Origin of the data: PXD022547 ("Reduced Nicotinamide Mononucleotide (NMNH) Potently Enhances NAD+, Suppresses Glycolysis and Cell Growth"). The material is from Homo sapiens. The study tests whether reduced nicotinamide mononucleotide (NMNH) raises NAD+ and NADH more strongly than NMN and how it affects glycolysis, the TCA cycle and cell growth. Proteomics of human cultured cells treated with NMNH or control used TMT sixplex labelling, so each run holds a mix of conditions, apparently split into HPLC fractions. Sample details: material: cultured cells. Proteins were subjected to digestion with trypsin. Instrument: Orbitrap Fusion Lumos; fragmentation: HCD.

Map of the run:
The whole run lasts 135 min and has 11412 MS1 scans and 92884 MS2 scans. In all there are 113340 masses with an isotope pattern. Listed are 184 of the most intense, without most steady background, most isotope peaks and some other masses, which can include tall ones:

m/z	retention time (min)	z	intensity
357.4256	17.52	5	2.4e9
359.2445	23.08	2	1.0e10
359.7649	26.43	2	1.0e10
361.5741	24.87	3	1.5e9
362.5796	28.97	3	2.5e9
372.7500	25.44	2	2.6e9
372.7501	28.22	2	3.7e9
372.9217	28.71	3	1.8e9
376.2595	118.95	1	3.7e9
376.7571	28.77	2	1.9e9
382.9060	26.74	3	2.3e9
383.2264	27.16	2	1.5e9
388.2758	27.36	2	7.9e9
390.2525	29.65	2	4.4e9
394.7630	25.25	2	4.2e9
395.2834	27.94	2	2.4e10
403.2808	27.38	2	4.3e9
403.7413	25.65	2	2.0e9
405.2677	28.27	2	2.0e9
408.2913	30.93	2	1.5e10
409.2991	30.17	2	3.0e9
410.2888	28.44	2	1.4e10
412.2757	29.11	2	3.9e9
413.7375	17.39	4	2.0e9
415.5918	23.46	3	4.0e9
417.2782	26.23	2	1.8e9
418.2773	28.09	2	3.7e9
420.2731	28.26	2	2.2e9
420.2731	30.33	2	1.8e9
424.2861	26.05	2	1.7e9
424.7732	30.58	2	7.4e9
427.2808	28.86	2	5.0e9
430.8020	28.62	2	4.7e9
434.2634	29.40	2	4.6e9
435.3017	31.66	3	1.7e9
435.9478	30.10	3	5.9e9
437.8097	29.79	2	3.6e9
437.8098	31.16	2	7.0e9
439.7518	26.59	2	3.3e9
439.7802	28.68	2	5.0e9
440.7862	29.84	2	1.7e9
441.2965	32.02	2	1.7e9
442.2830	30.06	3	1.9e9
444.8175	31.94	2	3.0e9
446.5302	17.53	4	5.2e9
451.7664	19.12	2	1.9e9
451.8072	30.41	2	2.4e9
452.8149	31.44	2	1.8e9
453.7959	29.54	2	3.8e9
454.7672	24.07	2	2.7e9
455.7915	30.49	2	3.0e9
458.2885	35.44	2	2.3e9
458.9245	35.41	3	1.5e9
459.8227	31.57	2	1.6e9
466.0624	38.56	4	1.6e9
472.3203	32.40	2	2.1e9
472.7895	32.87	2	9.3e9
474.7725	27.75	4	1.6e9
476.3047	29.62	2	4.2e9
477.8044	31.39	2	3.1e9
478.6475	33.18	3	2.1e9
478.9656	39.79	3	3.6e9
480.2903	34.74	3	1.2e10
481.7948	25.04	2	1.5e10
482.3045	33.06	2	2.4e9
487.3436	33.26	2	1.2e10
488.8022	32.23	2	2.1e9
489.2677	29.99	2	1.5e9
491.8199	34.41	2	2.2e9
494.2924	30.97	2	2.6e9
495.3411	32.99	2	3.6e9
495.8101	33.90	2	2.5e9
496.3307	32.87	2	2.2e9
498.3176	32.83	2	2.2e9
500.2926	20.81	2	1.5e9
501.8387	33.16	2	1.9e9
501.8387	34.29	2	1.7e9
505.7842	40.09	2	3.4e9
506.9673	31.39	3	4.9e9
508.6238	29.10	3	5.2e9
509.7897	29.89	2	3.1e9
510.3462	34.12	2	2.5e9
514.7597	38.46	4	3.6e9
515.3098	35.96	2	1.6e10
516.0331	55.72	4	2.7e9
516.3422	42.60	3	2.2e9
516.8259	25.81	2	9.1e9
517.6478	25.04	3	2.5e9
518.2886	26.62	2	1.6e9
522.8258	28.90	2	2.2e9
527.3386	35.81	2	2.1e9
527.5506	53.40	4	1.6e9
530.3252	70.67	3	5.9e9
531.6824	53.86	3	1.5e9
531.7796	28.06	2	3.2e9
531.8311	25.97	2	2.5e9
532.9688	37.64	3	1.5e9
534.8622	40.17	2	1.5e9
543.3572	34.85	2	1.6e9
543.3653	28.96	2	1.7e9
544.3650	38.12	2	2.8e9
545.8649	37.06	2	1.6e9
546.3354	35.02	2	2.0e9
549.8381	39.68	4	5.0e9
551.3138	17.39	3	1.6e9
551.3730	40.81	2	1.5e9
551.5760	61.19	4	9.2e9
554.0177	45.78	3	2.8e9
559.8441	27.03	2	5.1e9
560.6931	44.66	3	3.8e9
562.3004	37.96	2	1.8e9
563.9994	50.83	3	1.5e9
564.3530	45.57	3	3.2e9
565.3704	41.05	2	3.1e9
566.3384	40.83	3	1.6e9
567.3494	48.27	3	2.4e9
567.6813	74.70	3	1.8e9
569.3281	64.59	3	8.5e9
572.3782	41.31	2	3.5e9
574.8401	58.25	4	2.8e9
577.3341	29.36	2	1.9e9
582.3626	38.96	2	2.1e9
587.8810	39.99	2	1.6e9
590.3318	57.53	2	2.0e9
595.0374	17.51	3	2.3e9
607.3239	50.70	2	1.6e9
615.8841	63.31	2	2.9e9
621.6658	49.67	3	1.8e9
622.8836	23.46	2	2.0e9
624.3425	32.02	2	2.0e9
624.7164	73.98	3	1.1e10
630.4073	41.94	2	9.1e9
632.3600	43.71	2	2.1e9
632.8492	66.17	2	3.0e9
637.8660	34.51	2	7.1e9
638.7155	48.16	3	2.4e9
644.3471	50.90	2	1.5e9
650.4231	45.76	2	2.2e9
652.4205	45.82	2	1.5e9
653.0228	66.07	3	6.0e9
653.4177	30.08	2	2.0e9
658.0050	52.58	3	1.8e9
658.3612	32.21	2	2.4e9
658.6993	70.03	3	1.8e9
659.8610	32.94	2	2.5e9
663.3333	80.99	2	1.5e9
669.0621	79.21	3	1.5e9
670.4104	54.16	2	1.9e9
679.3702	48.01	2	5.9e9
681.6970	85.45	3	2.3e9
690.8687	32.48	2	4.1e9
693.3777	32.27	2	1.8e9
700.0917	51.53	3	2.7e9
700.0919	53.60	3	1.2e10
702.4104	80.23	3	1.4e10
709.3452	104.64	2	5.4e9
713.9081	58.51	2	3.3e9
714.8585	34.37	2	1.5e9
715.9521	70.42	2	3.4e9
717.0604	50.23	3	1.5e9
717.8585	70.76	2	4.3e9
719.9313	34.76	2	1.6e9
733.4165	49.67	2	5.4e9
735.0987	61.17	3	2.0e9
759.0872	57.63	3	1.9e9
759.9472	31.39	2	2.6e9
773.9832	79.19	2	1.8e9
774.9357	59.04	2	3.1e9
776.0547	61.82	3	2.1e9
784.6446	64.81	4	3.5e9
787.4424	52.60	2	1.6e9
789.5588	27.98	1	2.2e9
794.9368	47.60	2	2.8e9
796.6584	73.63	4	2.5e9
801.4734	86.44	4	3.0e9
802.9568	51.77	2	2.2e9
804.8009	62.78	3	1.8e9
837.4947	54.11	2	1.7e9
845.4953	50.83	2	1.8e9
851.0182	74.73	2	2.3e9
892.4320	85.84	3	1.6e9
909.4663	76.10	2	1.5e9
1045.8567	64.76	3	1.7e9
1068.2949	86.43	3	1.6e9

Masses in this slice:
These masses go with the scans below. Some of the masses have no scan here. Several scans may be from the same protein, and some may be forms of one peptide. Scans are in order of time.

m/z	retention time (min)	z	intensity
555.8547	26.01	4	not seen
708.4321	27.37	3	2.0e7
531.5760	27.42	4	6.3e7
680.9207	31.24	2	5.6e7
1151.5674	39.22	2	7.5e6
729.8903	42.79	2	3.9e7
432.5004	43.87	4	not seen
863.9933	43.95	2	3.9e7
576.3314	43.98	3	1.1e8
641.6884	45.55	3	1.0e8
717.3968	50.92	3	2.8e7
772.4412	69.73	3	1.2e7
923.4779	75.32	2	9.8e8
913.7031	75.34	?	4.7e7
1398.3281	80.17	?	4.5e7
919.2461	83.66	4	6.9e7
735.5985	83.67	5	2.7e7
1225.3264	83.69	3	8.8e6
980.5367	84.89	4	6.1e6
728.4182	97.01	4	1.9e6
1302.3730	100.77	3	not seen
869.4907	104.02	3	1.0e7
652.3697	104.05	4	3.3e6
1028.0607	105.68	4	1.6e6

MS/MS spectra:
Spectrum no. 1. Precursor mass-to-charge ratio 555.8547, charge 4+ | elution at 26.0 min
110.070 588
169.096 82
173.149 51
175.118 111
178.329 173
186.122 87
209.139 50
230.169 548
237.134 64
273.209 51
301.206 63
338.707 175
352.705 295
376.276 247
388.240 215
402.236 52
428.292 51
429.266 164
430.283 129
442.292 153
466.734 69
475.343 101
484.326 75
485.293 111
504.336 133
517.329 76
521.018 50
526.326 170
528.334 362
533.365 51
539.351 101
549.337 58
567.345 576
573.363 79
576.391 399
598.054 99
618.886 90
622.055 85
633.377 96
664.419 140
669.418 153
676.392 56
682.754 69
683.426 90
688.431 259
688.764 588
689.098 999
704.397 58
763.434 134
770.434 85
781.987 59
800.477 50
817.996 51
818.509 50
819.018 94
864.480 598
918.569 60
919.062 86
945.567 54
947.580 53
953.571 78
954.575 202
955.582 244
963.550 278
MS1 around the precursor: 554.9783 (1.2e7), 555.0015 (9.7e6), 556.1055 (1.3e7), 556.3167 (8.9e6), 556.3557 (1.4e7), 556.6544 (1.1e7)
Top hit: (+229.16)-AQPK(+229.16)PLK(+229.16)HEQK(+229.16) (prob. 0.99)
Source protein: FMR1-interacting protein NUFIP2 (NUFIP2, Q7Z417)
Assignments: 376.276 y1 | 504.336 y2 | 633.377 y3 | 770.434 y4 | 669.418 y7 2+ | 598.054 y9 3+ | 301.206 b1 | 429.266 b2 | 526.326 b3 | 442.292 b4 2+ | 484.326 b7 3+ | 273.209 a1 | 110.070 immonium H | 230.169 cleaved tag

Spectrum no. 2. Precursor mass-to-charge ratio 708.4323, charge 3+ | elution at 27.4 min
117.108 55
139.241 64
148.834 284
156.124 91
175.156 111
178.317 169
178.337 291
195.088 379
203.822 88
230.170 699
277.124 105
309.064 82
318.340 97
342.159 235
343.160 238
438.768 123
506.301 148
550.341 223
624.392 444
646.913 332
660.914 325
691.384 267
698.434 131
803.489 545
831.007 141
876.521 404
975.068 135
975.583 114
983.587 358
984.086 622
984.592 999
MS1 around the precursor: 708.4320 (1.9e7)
Top hit: (+229.16)-K(+229.16)SSDSK(+229.16)PGVSSK(+229.16) (prob. 0.90)
Source protein: FMR1-interacting protein NUFIP2 (NUFIP2, Q7Z417)
Assignments: 550.341 y3 | 803.489 y6 | 624.392 y8 2+ | 876.521 b4 | 438.768 b4 2+ | 660.914 b6 2+ | 831.007 b10 2+ | 230.170 cleaved tag

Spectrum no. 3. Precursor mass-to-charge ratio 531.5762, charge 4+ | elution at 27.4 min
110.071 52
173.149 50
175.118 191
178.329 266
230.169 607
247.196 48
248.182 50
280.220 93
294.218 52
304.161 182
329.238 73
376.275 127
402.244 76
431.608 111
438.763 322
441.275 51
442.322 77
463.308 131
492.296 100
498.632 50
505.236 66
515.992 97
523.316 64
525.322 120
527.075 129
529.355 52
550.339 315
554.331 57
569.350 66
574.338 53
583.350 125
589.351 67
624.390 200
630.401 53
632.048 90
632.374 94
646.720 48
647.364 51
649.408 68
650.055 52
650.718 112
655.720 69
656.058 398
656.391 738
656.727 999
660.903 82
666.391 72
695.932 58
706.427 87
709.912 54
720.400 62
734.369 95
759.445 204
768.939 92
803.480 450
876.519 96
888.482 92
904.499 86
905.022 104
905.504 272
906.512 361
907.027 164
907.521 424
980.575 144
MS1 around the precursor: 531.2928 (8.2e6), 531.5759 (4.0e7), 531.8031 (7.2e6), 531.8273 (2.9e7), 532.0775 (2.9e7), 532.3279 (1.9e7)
The same neutral mass as scan 2, at another charge and at about the same time. Recurring here: scan 2's b4, b4 2+, b6 2+, y3, y6 and y8 2+.
Top hit: (+229.16)-K(+229.16)SSDSK(+229.16)PGVSSK(+229.16) (prob. 0.99)
Source protein: FMR1-interacting protein NUFIP2 (NUFIP2, Q7Z417)
Assignments: 376.275 y1 | 463.308 y2 | 550.339 y3 | 649.408 y4 | 706.427 y5 | 803.480 y6 | 402.244 y6 2+ | 624.390 y8 2+ | 768.939 y11 2+ | 294.218 b1 2+ | 876.519 b4 | 438.763 b4 2+ | 660.903 b6 2+ | 492.296 b8 3+ | 525.322 b9 3+ | 554.331 b10 3+ | 527.075 precursor-H2O 4+ | 230.169 cleaved tag
Further peaks fit a co-eluting peptide: (+229.16)-VLSTEER, charge 2, m/z 531.80; its peaks: 175.118 y1 | 304.161 y2 | 442.322 b2 | 529.355 b3 | 630.401 b4 | 734.369 y6 | 759.445 b5 | 888.482 b6

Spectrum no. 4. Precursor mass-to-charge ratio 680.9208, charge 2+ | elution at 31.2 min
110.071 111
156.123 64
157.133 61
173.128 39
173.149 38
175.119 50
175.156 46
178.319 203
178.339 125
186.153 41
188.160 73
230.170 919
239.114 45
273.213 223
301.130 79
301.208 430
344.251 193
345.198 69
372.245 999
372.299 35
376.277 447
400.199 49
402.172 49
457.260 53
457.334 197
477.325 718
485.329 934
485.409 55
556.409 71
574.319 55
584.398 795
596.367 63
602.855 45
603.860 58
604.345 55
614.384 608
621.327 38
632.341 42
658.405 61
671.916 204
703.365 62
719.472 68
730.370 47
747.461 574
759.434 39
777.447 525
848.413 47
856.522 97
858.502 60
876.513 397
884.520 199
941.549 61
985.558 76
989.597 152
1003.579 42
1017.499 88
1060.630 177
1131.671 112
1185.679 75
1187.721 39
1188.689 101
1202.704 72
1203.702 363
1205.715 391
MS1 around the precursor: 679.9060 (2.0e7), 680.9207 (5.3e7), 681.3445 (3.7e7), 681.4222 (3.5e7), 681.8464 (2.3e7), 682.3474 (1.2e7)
Top hit: (+229.16)-AAIVYHTK(+229.16) (prob. 0.99)
Source protein: FMR1-interacting protein NUFIP2 (NUFIP2, Q7Z417)
Assignments: 376.277 y1 | 477.325 y2 | 614.384 y3 | 777.447 y4 | 876.513 y5 | 989.597 y6 | 1060.630 y7 | 301.208 b1 | 372.245 b2 | 485.329 b3 | 584.398 b4 | 747.461 b5 | 884.520 b6 | 596.367 y3-H2O | 759.434 y4-H2O | 858.502 y5-H2O | 273.213 a1 | 344.251 a2 | 457.334 a3 | 856.522 a6 | 671.916 precursor-H2O 2+ | 239.114 internal HT | 301.130 internal YH | 400.199 internal VYH | 110.071 immonium H | 230.170 cleaved tag

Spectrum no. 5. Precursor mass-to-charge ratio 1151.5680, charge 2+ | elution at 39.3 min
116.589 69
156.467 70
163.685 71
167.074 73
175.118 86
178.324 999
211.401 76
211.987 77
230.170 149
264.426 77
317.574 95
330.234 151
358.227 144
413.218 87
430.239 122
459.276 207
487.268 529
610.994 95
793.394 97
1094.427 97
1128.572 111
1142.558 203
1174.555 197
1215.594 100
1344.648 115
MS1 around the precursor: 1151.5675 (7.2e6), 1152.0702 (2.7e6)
Top hit: (+229.16)-GAEPETGSAVSAAQC(+57.02)QVGPTR (prob. 0.90)
Source protein: Translation initiation factor eIF2B subunit delta (EIF2B4, Q9UI10)
Assignments: 175.118 y1 | 430.239 y4 | 1174.555 y11 | 1344.648 y13 | 358.227 b2 | 487.268 b3 | 1128.572 b10 | 1215.594 b11 | 413.218 y4-NH3 | 330.234 a2 | 459.276 a3 | 1142.558 precursor-H2O 2+ | 230.170 cleaved tag

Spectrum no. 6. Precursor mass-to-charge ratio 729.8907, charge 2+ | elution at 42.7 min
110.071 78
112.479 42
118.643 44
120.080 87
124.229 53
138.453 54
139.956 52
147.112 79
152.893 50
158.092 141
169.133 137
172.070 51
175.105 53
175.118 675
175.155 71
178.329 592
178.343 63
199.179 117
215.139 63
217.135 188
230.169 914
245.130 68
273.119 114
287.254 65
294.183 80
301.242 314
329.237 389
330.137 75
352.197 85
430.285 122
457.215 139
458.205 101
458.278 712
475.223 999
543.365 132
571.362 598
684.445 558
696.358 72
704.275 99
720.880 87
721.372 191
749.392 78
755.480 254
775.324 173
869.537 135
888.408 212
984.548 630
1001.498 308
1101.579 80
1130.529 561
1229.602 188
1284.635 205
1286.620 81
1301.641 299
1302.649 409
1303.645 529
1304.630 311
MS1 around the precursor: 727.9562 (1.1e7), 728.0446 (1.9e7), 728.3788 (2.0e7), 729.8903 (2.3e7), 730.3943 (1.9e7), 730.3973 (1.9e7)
Top hit: (+229.16)-VEIIANDQGN(+0.98)R (prob. 0.99)
Source protein: Heat shock cognate 71 kDa protein (HSPA8, P11142) (or a close relative)
Assignments: 175.118 y1 | 475.223 y4 | 775.324 y7 | 888.408 y8 | 1001.498 y9 | 1130.529 y10 | 329.237 b1 | 458.278 b2 | 571.362 b3 | 684.445 b4 | 755.480 b5 | 984.548 b7 | 158.092 y1-NH3 | 273.119 y2-NH3 | 330.137 y3-NH3 | 457.215 y4-H2O | 301.242 a1 | 430.285 a2 | 543.365 a3 | 720.880 precursor-H2O 2+ | 721.372 precursor-NH3 2+ | 230.169 cleaved tag

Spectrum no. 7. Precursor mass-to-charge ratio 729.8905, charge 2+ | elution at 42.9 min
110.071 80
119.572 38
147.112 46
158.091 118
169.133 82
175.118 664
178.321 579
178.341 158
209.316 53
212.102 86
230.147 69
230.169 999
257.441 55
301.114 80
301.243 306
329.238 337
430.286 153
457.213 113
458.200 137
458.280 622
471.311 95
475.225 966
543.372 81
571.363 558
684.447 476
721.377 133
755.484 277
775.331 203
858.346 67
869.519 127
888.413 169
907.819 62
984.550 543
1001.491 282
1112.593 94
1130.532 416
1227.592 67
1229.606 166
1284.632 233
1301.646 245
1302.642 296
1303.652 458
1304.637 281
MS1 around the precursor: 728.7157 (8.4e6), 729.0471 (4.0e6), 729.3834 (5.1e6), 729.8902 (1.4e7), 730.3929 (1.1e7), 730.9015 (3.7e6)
The same precursor as scan 6 and at about the same time. The peaks in common include scan 6's b5, b7, y1, y4, y7, y8, y9 and y10.
Top hit: (+229.16)-VEIIANDQGN(+0.98)R (prob. 0.65) / (+229.16)-VEILANDQGN(+0.98)R (prob. 0.30)
Leucine and isoleucine cannot be told apart here.
Source protein: Heat shock cognate 71 kDa protein (HSPA8, P11142) (or a close relative)
Assignments for the first candidate: 175.118 y1 | 475.225 y4 | 775.331 y7 | 888.413 y8 | 1001.491 y9 | 1130.532 y10 | 329.238 b1 | 458.280 b2 | 571.363 b3 | 684.447 b4 | 755.484 b5 | 869.519 b6 | 984.550 b7 | 158.091 y1-NH3 | 457.213 y4-H2O | 458.200 y4-NH3 | 301.243 a1 | 430.286 a2 | 543.372 a3 | 721.377 precursor-NH3 2+ | 301.114 internal AND | 230.169 cleaved tag

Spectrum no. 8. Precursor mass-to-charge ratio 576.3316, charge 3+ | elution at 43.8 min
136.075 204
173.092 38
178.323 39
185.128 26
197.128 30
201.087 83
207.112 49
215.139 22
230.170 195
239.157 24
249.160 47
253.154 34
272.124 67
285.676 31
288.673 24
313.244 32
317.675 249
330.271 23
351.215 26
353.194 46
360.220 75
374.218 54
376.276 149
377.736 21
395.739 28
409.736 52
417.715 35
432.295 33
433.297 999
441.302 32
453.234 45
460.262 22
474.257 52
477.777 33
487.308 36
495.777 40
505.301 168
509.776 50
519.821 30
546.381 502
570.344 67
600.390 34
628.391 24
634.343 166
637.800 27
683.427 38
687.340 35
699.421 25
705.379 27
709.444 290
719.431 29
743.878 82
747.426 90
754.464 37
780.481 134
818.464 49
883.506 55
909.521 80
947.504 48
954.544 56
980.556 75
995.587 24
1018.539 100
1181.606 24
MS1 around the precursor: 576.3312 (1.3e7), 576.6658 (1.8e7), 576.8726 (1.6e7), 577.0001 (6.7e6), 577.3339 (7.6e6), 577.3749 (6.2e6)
Top hit: M(+15.99)K(+229.16)EIAEAYLGK(+229.16) (prob. 0.99)
Source protein: Heat shock cognate 71 kDa protein (HSPA8, P11142)
Assignments: 376.276 y1 | 433.297 y2 | 546.381 y3 | 709.444 y4 | 780.481 y5 | 909.521 y6 | 980.556 y7 | 505.301 b2 | 253.154 b2 2+ | 634.343 b3 | 317.675 b3 2+ | 747.426 b4 | 374.218 b4 2+ | 818.464 b5 | 409.736 b5 2+ | 947.504 b6 | 474.257 b6 2+ | 1018.539 b7 | 509.776 b7 2+ | 1181.606 b8 | 441.302 b2-CH4SO | 570.344 b3-CH4SO | 683.427 b4-CH4SO | 754.464 b5-CH4SO | 883.506 b6-CH4SO | 954.544 b7-CH4SO | 719.431 a4 | 173.092 internal AE-CO | 185.128 internal IA | 201.087 internal AE | 272.124 internal AEA | 487.308 internal K(+229.16)E | 600.390 internal K(+229.16)EI | 136.075 immonium Y | 230.170 cleaved tag

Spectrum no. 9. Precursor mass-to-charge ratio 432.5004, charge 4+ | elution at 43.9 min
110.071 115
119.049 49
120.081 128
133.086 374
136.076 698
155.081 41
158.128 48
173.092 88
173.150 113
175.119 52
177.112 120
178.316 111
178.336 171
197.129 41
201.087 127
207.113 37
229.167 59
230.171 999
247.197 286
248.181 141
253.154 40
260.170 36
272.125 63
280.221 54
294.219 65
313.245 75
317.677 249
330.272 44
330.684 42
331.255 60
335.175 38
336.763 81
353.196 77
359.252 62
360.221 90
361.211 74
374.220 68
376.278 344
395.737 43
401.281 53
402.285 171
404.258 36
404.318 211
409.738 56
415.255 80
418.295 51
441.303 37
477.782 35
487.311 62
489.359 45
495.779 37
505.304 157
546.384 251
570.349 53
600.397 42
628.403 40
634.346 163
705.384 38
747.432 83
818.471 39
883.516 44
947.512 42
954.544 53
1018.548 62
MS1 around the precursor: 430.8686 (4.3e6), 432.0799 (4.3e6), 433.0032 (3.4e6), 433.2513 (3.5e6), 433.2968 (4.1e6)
Same neutral mass as scan 8, at another charge and at about the same time. Recurring here: scan 8's b4, b4 2+, b5, b5 2+, b6, b7, y1 and y3.
Top hit: M(+15.99)K(+229.16)EIAEAYLGK(+229.16) (prob. 0.98)
Source protein: Heat shock cognate 71 kDa protein (HSPA8, P11142)
Assignments: 376.278 y1 | 546.384 y3 | 505.304 b2 | 253.154 b2 2+ | 634.346 b3 | 317.677 b3 2+ | 747.432 b4 | 374.220 b4 2+ | 818.471 b5 | 409.738 b5 2+ | 947.512 b6 | 1018.548 b7 | 359.252 y1-NH3 | 441.303 b2-CH4SO | 570.349 b3-CH4SO | 883.516 b6-CH4SO | 954.544 b7-CH4SO | 272.125 internal AEA | 600.397 internal K(+229.16)EI | 136.076 immonium Y | 230.171 cleaved tag

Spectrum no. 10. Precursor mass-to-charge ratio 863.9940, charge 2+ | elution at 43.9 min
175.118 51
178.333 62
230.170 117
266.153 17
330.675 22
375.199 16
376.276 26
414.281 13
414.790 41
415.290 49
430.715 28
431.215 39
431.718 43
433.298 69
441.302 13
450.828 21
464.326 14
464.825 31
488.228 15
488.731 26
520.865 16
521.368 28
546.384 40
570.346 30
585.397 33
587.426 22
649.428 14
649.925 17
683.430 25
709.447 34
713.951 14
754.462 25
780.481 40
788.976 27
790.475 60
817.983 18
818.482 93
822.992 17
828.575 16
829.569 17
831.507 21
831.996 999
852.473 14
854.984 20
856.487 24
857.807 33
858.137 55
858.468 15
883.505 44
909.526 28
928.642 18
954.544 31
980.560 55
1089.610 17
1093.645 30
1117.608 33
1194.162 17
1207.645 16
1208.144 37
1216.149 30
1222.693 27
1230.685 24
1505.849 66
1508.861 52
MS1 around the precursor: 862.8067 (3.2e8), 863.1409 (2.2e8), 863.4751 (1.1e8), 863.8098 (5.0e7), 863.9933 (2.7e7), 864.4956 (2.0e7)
Same neutral mass as scan 8, at another charge and at about the same time. Shared peaks include scan 8's y1, y2, y3, y4, y5, y6 and y7.
Top hit: M(+15.99)K(+229.16)EIAEAYLGK(+229.16) (prob. 0.90)
Source protein: Heat shock cognate 71 kDa protein (HSPA8, P11142)
Assignments: 376.276 y1 | 433.298 y2 | 546.384 y3 | 709.447 y4 | 780.481 y5 | 909.526 y6 | 980.560 y7 | 1093.645 y8 | 1222.693 y9 | 790.475 y10 2+ | 415.290 y2-H2O | 441.302 b2-CH4SO | 570.346 b3-CH4SO | 683.430 b4-CH4SO | 754.462 b5-CH4SO | 883.505 b6-CH4SO | 954.544 b7-CH4SO | 1117.608 b8-CH4SO | 831.996 precursor-CH4SO 2+ | 854.984 precursor-H2O 2+ | 230.170 cleaved tag

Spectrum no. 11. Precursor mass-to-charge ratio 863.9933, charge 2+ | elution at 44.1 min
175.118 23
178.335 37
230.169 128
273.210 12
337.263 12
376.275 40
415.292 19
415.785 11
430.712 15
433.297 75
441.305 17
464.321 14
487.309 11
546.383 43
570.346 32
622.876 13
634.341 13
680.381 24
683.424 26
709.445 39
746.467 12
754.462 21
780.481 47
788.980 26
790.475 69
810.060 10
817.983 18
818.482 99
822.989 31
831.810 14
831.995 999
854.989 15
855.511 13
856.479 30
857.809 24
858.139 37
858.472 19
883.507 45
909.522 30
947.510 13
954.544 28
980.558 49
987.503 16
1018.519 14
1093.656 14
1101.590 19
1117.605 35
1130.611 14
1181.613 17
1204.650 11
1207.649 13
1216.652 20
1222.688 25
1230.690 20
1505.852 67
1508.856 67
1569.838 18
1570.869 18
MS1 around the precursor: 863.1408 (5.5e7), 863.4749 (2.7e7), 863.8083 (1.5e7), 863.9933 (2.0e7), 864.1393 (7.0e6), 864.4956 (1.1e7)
The same neutral mass as scan 9, at another charge and at about the same time. Recurring here: scan 9's b3, b6, y1 and y3.
Top hit: M(+15.99)K(+229.16)EIAEAYLGK(+229.16) (prob. 0.99)
Source protein: Heat shock cognate 71 kDa protein (HSPA8, P11142)
Assignments: 376.275 y1 | 433.297 y2 | 546.383 y3 | 709.445 y4 | 780.481 y5 | 909.522 y6 | 980.558 y7 | 1093.656 y8 | 1222.688 y9 | 790.475 y10 2+ | 634.341 b3 | 947.510 b6 | 1181.613 b8 | 441.305 b2-CH4SO | 570.346 b3-CH4SO | 754.462 b5-CH4SO | 883.507 b6-CH4SO | 954.544 b7-CH4SO | 1117.605 b8-CH4SO | 1230.690 b9-CH4SO | 831.995 precursor-CH4SO 2+ | 854.989 precursor-H2O 2+ | 230.169 cleaved tag

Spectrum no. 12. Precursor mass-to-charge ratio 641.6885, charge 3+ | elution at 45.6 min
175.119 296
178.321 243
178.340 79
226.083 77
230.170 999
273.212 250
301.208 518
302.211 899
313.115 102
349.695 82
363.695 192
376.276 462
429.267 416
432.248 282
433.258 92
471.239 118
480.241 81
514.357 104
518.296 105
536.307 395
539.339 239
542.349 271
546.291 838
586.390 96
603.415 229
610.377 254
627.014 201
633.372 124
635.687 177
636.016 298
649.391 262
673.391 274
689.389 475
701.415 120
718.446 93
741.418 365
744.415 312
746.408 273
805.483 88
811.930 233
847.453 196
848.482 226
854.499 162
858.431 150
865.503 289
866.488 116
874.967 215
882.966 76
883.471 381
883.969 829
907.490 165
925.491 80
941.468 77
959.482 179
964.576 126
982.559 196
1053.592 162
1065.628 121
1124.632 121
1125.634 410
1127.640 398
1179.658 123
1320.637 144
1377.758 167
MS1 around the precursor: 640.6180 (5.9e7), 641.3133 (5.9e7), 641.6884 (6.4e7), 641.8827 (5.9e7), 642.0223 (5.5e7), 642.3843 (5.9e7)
Top hit: (+229.16)-AMNPTNTVFDAK(+229.16)R (prob. 0.99)
Source protein: Heat shock cognate 71 kDa protein (HSPA8, P11142)
Assignments: 175.119 y1 | 603.415 y3 | 302.211 y3 2+ | 718.446 y4 | 865.503 y5 | 433.258 y5 2+ | 964.576 y6 | 1065.628 y7 | 1179.658 y8 | 1377.758 y10 | 689.389 y10 2+ | 746.408 y11 2+ | 811.930 y12 2+ | 301.208 b1 | 432.248 b2 | 546.291 b3 | 858.431 b6 | 959.482 b7 | 1320.637 b10 | 874.967 b12 2+ | 586.390 y3-NH3 | 701.415 y4-NH3 | 848.482 y5-NH3 | 941.468 b7-H2O | 273.212 a1 | 518.296 a3 | 635.687 precursor-H2O 3+ | 636.016 precursor-NH3 3+ | 230.170 cleaved tag

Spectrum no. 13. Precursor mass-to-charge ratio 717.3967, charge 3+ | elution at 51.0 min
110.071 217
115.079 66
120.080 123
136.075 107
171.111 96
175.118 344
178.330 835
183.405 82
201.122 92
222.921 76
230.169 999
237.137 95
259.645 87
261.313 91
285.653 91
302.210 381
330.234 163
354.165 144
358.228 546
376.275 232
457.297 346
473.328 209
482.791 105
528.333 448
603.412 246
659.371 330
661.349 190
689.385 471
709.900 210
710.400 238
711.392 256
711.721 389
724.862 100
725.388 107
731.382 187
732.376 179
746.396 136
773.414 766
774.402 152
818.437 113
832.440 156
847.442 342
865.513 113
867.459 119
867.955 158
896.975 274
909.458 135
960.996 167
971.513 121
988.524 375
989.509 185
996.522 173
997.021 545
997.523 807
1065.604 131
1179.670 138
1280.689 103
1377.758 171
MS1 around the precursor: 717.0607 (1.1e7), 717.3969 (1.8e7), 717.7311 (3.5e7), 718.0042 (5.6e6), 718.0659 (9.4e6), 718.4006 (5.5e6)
Against scan 12, the neutral mass is about 227.12 Da heavier. Shared peaks include scan 12's y1, y3, y3 2+, y5, y8, y10, y10 2+ and y11 2+. Moved by the same mass, divided by the ion's charge: scan 12's b1 to 528.333 (b3 here), b2 to 659.371 (b4 here), b3 to 773.414 (b5 here), b12 2+ to 988.524 (b14 2+ here).
Top hit: (+229.16)-QVAMNPTNTVFDAK(+229.16)R (prob. 0.99)
Source protein: Heat shock cognate 71 kDa protein (HSPA8, P11142)
Assignments: 175.118 y1 | 603.412 y3 | 302.210 y3 2+ | 865.513 y5 | 482.791 y6 2+ | 1179.670 y8 | 1377.758 y10 | 689.385 y10 2+ | 746.396 y11 2+ | 847.442 y13 2+ | 896.975 y14 2+ | 358.228 b1 | 457.297 b2 | 528.333 b3 | 659.371 b4 | 773.414 b5 | 971.513 b7 | 988.524 b14 2+ | 330.234 a1 | 711.392 precursor-H2O 3+ | 711.721 precursor-NH3 3+ | 171.111 internal VA | 201.122 internal TV | 120.080 immonium F | 230.169 cleaved tag

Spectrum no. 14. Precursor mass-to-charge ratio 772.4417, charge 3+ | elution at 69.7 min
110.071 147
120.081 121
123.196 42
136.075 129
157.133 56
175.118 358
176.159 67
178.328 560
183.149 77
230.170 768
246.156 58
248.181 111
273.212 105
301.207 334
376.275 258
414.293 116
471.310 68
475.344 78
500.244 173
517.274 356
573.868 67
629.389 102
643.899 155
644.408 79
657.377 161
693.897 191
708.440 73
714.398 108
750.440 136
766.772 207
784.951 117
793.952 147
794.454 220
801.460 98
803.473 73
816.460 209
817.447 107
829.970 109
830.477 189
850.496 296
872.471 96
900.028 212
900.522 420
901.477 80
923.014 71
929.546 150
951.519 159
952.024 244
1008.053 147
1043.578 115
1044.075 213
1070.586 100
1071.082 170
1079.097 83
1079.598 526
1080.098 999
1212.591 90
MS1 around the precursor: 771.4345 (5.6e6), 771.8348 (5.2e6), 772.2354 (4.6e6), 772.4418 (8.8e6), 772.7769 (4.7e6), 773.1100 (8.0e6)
Top hit: (+229.16)-ALGGEGWEK(+229.16)LSLVPSSAR (prob. 0.99)
Source protein: FAD synthase (FLAD1, Q8NFF5)
Assignments: 175.118 y1 | 246.156 y2 | 517.274 y5 | 816.460 y8 | 929.546 y9 | 643.899 y10 2+ | 801.460 y12 2+ | 829.970 y13 2+ | 923.014 y15 2+ | 951.519 y16 2+ | 1008.053 y17 2+ | 301.207 b1 | 414.293 b2 | 471.310 b3 | 657.377 b5 | 714.398 b6 | 693.897 b9 2+ | 750.440 b10 2+ | 793.952 b11 2+ | 850.496 b12 2+ | 900.028 b13 2+ | 500.244 y5-NH3 | 784.951 b11-H2O 2+ | 273.212 a1 | 766.772 precursor-NH3 3+ | 230.170 cleaved tag | 794.454 b11 2+ iso1 | 830.477 y13 2+ iso1 | 900.522 b13 2+ iso1 | 952.024 y16 2+ iso1

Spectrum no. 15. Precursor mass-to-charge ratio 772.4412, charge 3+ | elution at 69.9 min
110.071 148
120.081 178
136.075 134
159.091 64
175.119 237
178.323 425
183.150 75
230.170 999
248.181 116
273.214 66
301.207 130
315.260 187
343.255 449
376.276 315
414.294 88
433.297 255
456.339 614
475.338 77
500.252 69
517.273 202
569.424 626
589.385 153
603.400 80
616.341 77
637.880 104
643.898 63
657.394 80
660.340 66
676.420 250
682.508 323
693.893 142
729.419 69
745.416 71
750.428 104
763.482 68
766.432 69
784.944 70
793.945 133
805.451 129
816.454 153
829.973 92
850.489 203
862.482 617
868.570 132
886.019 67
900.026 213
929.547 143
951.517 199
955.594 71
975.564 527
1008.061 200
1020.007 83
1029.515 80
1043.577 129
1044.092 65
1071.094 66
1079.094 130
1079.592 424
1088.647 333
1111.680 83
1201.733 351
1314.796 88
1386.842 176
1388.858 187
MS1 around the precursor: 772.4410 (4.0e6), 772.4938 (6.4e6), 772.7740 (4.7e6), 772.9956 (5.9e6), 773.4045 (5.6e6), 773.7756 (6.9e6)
Same precursor as scan 14 and at about the same time. Shared peaks include scan 14's y1, y5, y8, y9, y10 2+, y13 2+, y16 2+ and y17 2+.
Top hit: (+229.16)-ALGGEGWEK(+229.16)LSLVPSSAR (prob. 0.99)
Source protein: FAD synthase (FLAD1, Q8NFF5)
Assignments: 175.119 y1 | 517.273 y5 | 616.341 y6 | 729.419 y7 | 816.454 y8 | 929.547 y9 | 643.898 y10 2+ | 829.973 y13 2+ | 951.517 y16 2+ | 1008.061 y17 2+ | 301.207 b1 | 414.294 b2 | 1029.515 b8 | 693.893 b9 2+ | 750.428 b10 2+ | 793.945 b11 2+ | 850.489 b12 2+ | 900.026 b13 2+ | 1071.094 b17 2+ | 500.252 y5-NH3 | 784.944 b11-H2O 2+ | 273.214 a1 | 766.432 precursor-H2O 3+ | 159.091 immonium W | 230.170 cleaved tag
Further peaks fit a co-eluting peptide: (+229.16)-ILIIGESGVGK(+229.16), charge 2, m/z 772.49; its peaks: 376.276 y1 | 433.297 y2 | 456.339 b2 | 569.424 b3 | 589.385 y4 | 676.420 y5 | 682.508 b4 | 862.482 y7 | 868.570 b6 | 975.564 y8 | 1088.647 y9 | 1201.733 y10

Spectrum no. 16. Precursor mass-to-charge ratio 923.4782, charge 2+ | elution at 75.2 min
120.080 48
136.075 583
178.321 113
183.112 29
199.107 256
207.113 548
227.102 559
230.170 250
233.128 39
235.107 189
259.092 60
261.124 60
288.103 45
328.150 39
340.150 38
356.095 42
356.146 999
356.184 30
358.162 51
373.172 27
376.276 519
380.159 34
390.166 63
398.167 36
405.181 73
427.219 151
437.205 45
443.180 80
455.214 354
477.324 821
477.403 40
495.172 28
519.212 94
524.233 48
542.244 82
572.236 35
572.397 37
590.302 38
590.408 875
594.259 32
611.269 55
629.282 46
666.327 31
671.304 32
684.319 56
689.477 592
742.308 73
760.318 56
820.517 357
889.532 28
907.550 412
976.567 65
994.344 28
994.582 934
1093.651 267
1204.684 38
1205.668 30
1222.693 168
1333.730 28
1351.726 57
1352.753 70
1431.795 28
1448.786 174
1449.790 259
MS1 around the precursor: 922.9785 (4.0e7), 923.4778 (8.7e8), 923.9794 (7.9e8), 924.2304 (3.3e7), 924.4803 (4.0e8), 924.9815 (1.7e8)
Top hit: SFYPEEVSSMVLTK(+229.16) (prob. 0.99)
Source protein: Heat shock cognate 71 kDa protein (HSPA8, P11142)
Assignments: 376.276 y1 | 477.324 y2 | 590.408 y3 | 689.477 y4 | 820.517 y5 | 907.550 y6 | 994.582 y7 | 1093.651 y8 | 1222.693 y9 | 1351.726 y10 | 1448.786 y11 | 235.107 b2 | 572.397 y3-H2O | 889.532 y6-H2O | 976.567 y7-H2O | 1204.684 y9-H2O | 1205.668 y9-NH3 | 1333.730 y10-H2O | 380.159 b3-H2O | 207.113 a2 | 199.107 internal PE-CO | 227.102 internal PE | 233.128 internal YP-CO | 259.092 internal EE | 261.124 internal YP | 340.150 internal EEV-H2O | 356.146 internal PEE | 358.162 internal EEV | 390.166 internal YPE | 405.181 internal VSSM | 455.214 internal PEEV | 519.212 internal YPEE | 542.244 internal PEEVS | 629.282 internal PEEVSS | 120.080 immonium F | 136.075 immonium Y | 230.170 cleaved tag | 1449.790 y11 iso1

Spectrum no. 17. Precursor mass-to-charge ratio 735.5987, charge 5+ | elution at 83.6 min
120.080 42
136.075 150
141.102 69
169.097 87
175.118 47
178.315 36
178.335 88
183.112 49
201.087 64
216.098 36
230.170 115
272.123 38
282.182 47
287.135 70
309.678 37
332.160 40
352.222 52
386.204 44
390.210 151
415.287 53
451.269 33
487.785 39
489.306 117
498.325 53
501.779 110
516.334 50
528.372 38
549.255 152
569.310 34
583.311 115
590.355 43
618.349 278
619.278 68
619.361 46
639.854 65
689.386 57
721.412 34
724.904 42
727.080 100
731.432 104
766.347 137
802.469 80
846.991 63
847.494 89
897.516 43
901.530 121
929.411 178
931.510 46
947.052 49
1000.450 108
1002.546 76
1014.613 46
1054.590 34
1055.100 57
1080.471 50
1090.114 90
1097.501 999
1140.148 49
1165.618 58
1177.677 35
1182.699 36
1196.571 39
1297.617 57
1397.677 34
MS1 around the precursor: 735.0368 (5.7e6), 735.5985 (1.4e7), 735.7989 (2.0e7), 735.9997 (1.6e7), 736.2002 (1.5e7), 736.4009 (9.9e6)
Top hit: MK(+229.16)EIAEAYLGK(+229.16)TVTNAVVTVPAYFNDSQR (prob. 0.99)
Source protein: Heat shock cognate 71 kDa protein (HSPA8, P11142)
Assignments: 175.118 y1 | 390.210 y3 | 619.278 y5 | 766.347 y6 | 929.411 y7 | 1000.450 y8 | 1097.501 y9 | 549.255 y9 2+ | 1196.571 y10 | 1297.617 y11 | 489.306 b2 | 618.349 b3 | 309.678 b3 2+ | 731.432 b4 | 802.469 b5 | 931.510 b6 | 1002.546 b7 | 501.779 b7 2+ | 1165.618 b8 | 583.311 b8 2+ | 639.854 b9 2+ | 846.991 b11 2+ | 897.516 b12 2+ | 947.052 b13 2+ | 1054.590 b15 2+ | 1090.114 b16 2+ | 727.080 b16 3+ | 1080.471 y9-NH3 | 590.355 a3 | 141.102 internal PA-CO | 169.097 internal PA | 201.087 internal AE | 216.098 internal TN | 272.123 internal AEA | 287.135 internal TNA | 332.160 internal PAY | 386.204 internal VTNA | 415.287 internal GK(+229.16) | 498.325 internal GK(+229.16)T-H2O | 516.334 internal GK(+229.16)T | 528.372 internal LGK(+229.16) | 120.080 immonium F | 136.075 immonium Y | 230.170 cleaved tag | 847.494 b11 2+ iso1 | 1055.100 b15 2+ iso1

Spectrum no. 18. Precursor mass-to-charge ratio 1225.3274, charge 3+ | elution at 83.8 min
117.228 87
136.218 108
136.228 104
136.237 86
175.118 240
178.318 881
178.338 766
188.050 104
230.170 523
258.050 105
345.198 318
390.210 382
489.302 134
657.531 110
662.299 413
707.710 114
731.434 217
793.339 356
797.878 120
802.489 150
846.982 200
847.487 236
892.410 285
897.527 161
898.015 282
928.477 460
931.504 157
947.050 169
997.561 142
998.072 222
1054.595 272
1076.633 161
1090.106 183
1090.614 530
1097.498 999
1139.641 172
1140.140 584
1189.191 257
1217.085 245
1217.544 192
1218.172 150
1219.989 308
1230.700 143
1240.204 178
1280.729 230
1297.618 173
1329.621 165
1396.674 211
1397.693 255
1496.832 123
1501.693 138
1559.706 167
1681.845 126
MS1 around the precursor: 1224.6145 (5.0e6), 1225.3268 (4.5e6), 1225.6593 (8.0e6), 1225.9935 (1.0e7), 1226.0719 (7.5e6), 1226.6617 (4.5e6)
Same neutral mass as scan 17, in a different charge state and at about the same time. Recurring here: that scan's b12 2+, b13 2+, b15 2+, b16 2+, y1, y3, y9 and y11.
Top hit: MK(+229.16)EIAEAYLGK(+229.16)TVTNAVVTVPAYFNDSQR (prob. 0.99)
Source protein: Heat shock cognate 71 kDa protein (HSPA8, P11142)
Assignments: 175.118 y1 | 390.210 y3 | 1097.498 y9 | 1297.618 y11 | 1396.674 y12 | 489.302 b2 | 731.434 b4 | 931.504 b6 | 846.982 b11 2+ | 897.527 b12 2+ | 947.050 b13 2+ | 997.561 b14 2+ | 1054.595 b15 2+ | 1090.106 b16 2+ | 1139.641 b17 2+ | 1189.191 b18 2+ | 1230.700 b19-H2O 2+ | 1280.729 b20-NH3 2+ | 230.170 cleaved tag | 847.487 b11 2+ iso1 | 998.072 b14 2+ iso1

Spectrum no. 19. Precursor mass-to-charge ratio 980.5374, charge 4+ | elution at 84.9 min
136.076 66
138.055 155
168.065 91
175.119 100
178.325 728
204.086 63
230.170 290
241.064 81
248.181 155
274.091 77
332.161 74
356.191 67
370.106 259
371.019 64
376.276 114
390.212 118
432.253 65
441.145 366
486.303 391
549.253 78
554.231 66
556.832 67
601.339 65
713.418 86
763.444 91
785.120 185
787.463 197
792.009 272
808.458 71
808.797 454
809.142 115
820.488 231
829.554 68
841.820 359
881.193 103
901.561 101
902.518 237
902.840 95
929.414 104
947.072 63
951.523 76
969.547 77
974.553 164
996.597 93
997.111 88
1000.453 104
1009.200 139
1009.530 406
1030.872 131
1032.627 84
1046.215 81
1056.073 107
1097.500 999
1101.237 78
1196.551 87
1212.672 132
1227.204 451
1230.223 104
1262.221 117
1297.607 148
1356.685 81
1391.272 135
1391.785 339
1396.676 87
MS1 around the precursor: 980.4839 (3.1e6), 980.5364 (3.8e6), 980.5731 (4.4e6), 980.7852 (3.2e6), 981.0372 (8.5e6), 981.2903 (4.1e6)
Compared with scan 18, the neutral mass is about 245.16 Da heavier. Shared peaks include scan 18's y1, y3, y9, y11 and y12. Moved by the same mass, divided by the ion's charge: that scan's b16 2+ to 1212.672, b17 2+ to 1262.221.
Top hit: (+229.16)-M(+15.99)K(+229.16)EIAEAYLGK(+229.16)TVTNAVVTVPAYFNDSQR (prob. 0.90)
Source protein: Heat shock cognate 71 kDa protein (HSPA8, P11142)
Assignments: 175.119 y1 | 390.212 y3 | 929.414 y7 | 1000.453 y8 | 1097.500 y9 | 549.253 y9 2+ | 1196.551 y10 | 1297.607 y11 | 1396.676 y12 | 432.253 b3 2+ | 713.418 b13 3+ | 785.120 b15 3+ | 1212.672 b16 2+ | 808.797 b16 3+ | 1262.221 b17 2+ | 841.820 b17 3+ | 332.161 internal PAY | 136.076 immonium Y | 230.170 cleaved tag

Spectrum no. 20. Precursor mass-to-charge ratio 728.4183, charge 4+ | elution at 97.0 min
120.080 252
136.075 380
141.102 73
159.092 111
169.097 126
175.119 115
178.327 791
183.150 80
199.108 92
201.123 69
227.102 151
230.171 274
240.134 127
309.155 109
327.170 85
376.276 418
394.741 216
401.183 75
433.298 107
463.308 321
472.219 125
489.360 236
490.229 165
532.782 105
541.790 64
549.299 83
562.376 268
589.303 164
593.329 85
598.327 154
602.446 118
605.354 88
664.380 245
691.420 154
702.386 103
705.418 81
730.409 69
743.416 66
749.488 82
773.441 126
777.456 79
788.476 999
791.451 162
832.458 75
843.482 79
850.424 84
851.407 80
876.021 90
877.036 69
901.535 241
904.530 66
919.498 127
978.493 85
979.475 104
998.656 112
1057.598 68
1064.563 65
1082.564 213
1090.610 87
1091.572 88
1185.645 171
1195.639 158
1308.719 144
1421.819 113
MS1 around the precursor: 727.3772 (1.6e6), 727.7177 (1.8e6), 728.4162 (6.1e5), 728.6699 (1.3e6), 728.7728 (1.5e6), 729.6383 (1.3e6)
Top hit: SLVHAGVPASYLLIPAASYVLPEVSK(+229.16) (prob. 0.99)
Source protein: Translation initiation factor eIF2B subunit delta (EIF2B4, Q9UI10)
Assignments: 376.276 y1 | 463.308 y2 | 562.376 y3 | 691.420 y4 | 788.476 y5 | 394.741 y5 2+ | 201.123 b2 | 664.380 b7 | 832.458 b9 | 919.498 b10 | 1082.564 b11 | 541.790 b11 2+ | 1195.639 b12 | 598.327 b12 2+ | 1308.719 b13 | 1421.819 b14 | 743.416 b8-H2O | 1064.563 b11-H2O | 532.782 b11-H2O 2+ | 141.102 internal PA-CO | 169.097 internal PA | 199.108 internal PE-CO | 227.102 internal PE | 240.134 internal PAA | 490.229 internal PAASY | 589.303 internal PAASYV | 136.075 immonium Y | 230.171 cleaved tag

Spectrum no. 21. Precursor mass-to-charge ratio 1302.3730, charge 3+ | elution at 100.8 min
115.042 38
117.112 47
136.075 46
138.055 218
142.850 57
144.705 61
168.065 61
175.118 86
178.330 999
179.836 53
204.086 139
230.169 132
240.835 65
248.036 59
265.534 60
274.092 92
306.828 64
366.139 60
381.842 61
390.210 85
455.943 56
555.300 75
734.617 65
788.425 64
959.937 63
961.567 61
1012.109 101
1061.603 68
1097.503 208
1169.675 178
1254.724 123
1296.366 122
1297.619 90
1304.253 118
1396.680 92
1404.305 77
Top hit: (+229.16)-MK(+229.16)EIAEAYLGK(+229.16)TVTN(+0.98)AVVTVPAYFNDSQR as its M+1 isotope (prob. 0.90)
Source protein: Heat shock cognate 71 kDa protein (HSPA8, P11142)
Assignments: 175.118 y1 | 390.210 y3 | 1097.503 y9 | 1297.619 y11 | 1396.680 y12 | 961.567 b11 2+ | 1012.109 b12 2+ | 1169.675 b15 2+ | 1254.724 b17 2+ | 1304.253 b18 2+ | 1404.305 b20 2+ | 1296.366 precursor-NH3 3+ | 136.075 immonium Y | 230.169 cleaved tag

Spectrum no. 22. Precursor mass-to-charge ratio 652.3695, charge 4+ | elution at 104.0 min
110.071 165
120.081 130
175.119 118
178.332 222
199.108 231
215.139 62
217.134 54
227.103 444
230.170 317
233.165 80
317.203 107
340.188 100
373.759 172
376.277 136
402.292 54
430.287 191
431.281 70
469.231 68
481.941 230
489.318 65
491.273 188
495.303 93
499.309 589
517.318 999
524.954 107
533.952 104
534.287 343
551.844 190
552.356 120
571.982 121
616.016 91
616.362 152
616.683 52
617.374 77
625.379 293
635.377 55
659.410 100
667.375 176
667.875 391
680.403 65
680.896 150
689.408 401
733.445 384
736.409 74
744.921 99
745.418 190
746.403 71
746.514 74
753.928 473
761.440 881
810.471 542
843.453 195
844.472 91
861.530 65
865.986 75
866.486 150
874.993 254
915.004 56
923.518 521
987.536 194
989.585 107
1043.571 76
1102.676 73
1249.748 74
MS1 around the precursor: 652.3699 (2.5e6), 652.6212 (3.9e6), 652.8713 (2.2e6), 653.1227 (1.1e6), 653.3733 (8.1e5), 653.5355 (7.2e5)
Top hit: (+229.16)-SISPFPELEQFLQDTIK(+229.16)R (prob. 0.99)
Source protein: FAD synthase (FLAD1, Q8NFF5)
Assignments: 175.119 y1 | 746.514 y4 | 373.759 y4 2+ | 861.530 y5 | 495.303 y6 2+ | 1102.676 y7 | 551.844 y7 2+ | 1249.748 y8 | 625.379 y8 2+ | 689.408 y9 2+ | 753.928 y10 2+ | 810.471 y11 2+ | 874.993 y12 2+ | 923.518 y13 2+ | 616.016 y13 3+ | 317.203 b1 | 430.287 b2 | 517.318 b3 | 761.440 b5 | 987.536 b7 | 680.403 y9-H2O 2+ | 680.896 y9-NH3 2+ | 744.921 y10-H2O 2+ | 745.418 y10-NH3 2+ | 865.986 y12-H2O 2+ | 866.486 y12-NH3 2+ | 915.004 y13-NH3 2+ | 499.309 b3-H2O | 402.292 a2 | 733.445 a5 | 199.108 internal PE-CO | 215.139 internal TI | 227.103 internal PE | 340.188 internal PEL | 469.231 internal PELE | 120.081 immonium F | 230.170 cleaved tag

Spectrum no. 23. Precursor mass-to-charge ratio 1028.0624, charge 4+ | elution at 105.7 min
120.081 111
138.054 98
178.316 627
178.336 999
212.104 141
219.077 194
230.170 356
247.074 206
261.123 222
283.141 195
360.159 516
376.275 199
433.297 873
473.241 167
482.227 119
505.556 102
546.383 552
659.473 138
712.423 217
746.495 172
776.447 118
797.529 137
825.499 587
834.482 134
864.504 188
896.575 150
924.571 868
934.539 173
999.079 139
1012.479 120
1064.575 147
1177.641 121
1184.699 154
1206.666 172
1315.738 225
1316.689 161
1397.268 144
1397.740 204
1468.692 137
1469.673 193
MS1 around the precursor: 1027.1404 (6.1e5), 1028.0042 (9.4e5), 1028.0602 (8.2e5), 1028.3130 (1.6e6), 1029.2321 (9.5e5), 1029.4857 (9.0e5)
Top hit: (+229.16)-LPQGSLVPYMPNAVEQASEAVYK(+229.16)LAESGSSLGK(+229.16) as its M+1 isotope (prob. 0.90)
Source protein: FAD synthase (FLAD1, Q8NFF5)
Assignments: 376.275 y1 | 433.297 y2 | 546.383 y3 | 864.504 y7 | 1064.575 y9 | 1177.641 y10 | 934.539 y14 2+ | 999.079 y15 2+ | 1206.666 y19 2+ | 1397.268 y23 2+ | 712.423 b5 | 825.499 b6 | 924.571 b7 | 1184.699 b9 | 1315.738 b10 | 896.575 a7 | 212.104 internal PN | 261.123 internal PY | 283.141 internal PQG | 230.170 cleaved tag

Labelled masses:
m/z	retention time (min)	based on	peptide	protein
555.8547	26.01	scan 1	(+229.16)-AQPK(+229.16)PLK(+229.16)HEQK(+229.16)	NUFIP2
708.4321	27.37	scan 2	(+229.16)-K(+229.16)SSDSK(+229.16)PGVSSK(+229.16)	NUFIP2
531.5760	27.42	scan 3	(+229.16)-K(+229.16)SSDSK(+229.16)PGVSSK(+229.16)	NUFIP2
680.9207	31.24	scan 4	(+229.16)-AAIVYHTK(+229.16)	NUFIP2
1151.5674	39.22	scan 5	(+229.16)-GAEPETGSAVSAAQC(+57.02)QVGPTR	EIF2B4
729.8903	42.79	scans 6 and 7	(+229.16)-VEIIANDQGN(+0.98)R	HSPA8 (or a close relative)
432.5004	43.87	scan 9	M(+15.99)K(+229.16)EIAEAYLGK(+229.16)	HSPA8
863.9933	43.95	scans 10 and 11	M(+15.99)K(+229.16)EIAEAYLGK(+229.16)	HSPA8
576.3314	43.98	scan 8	M(+15.99)K(+229.16)EIAEAYLGK(+229.16)	HSPA8
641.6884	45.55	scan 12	(+229.16)-AMNPTNTVFDAK(+229.16)R	HSPA8
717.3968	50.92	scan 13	(+229.16)-QVAMNPTNTVFDAK(+229.16)R	HSPA8
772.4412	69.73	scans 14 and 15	(+229.16)-ALGGEGWEK(+229.16)LSLVPSSAR	FLAD1
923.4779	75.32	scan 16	SFYPEEVSSMVLTK(+229.16)	HSPA8
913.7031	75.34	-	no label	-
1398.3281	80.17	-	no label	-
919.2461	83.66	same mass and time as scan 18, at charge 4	MK(+229.16)EIAEAYLGK(+229.16)TVTNAVVTVPAYFNDSQR	HSPA8
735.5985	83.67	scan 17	MK(+229.16)EIAEAYLGK(+229.16)TVTNAVVTVPAYFNDSQR	HSPA8
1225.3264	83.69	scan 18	MK(+229.16)EIAEAYLGK(+229.16)TVTNAVVTVPAYFNDSQR	HSPA8
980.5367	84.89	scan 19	(+229.16)-M(+15.99)K(+229.16)EIAEAYLGK(+229.16)TVTNAVVTVPAYFNDSQR	HSPA8
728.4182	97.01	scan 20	SLVHAGVPASYLLIPAASYVLPEVSK(+229.16)	EIF2B4
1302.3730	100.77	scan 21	(+229.16)-MK(+229.16)EIAEAYLGK(+229.16)TVTN(+0.98)AVVTVPAYFNDSQR as its M+1 isotope	HSPA8
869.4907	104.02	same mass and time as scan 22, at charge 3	(+229.16)-SISPFPELEQFLQDTIK(+229.16)R	FLAD1
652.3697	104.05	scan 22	(+229.16)-SISPFPELEQFLQDTIK(+229.16)R	FLAD1
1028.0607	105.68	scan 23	(+229.16)-LPQGSLVPYMPNAVEQASEAVYK(+229.16)LAESGSSLGK(+229.16) as its M+1 isotope	FLAD1

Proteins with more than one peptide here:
- Scans 1, 2, 3 and 4: 3 peptides of FMR1-interacting protein NUFIP2 (NUFIP2, Q7Z417). These scans cover residues 68-78, 302-313 and 660-667 of its 695 residues.
- Scans 5 and 20: 2 peptides of Translation initiation factor eIF2B subunit delta (EIF2B4, Q9UI10). These scans cover residues 55-75 and 375-400 of its 523 residues.
- Scans 6, 7, 8, 9, 10, 11, 12, 13, 16, 17, 18, 19 and 21: 6 peptides of Heat shock cognate 71 kDa protein (HSPA8, P11142). These scans cover residues 26-36, 58-72 and 113-155 of its 646 residues. 1 of the peptides could also come from a close relative.
- Scans 14, 15, 22 and 23: 3 peptides of FAD synthase (FLAD1, Q8NFF5). These scans cover residues 211-228, 346-378 and 438-455 of its 587 residues.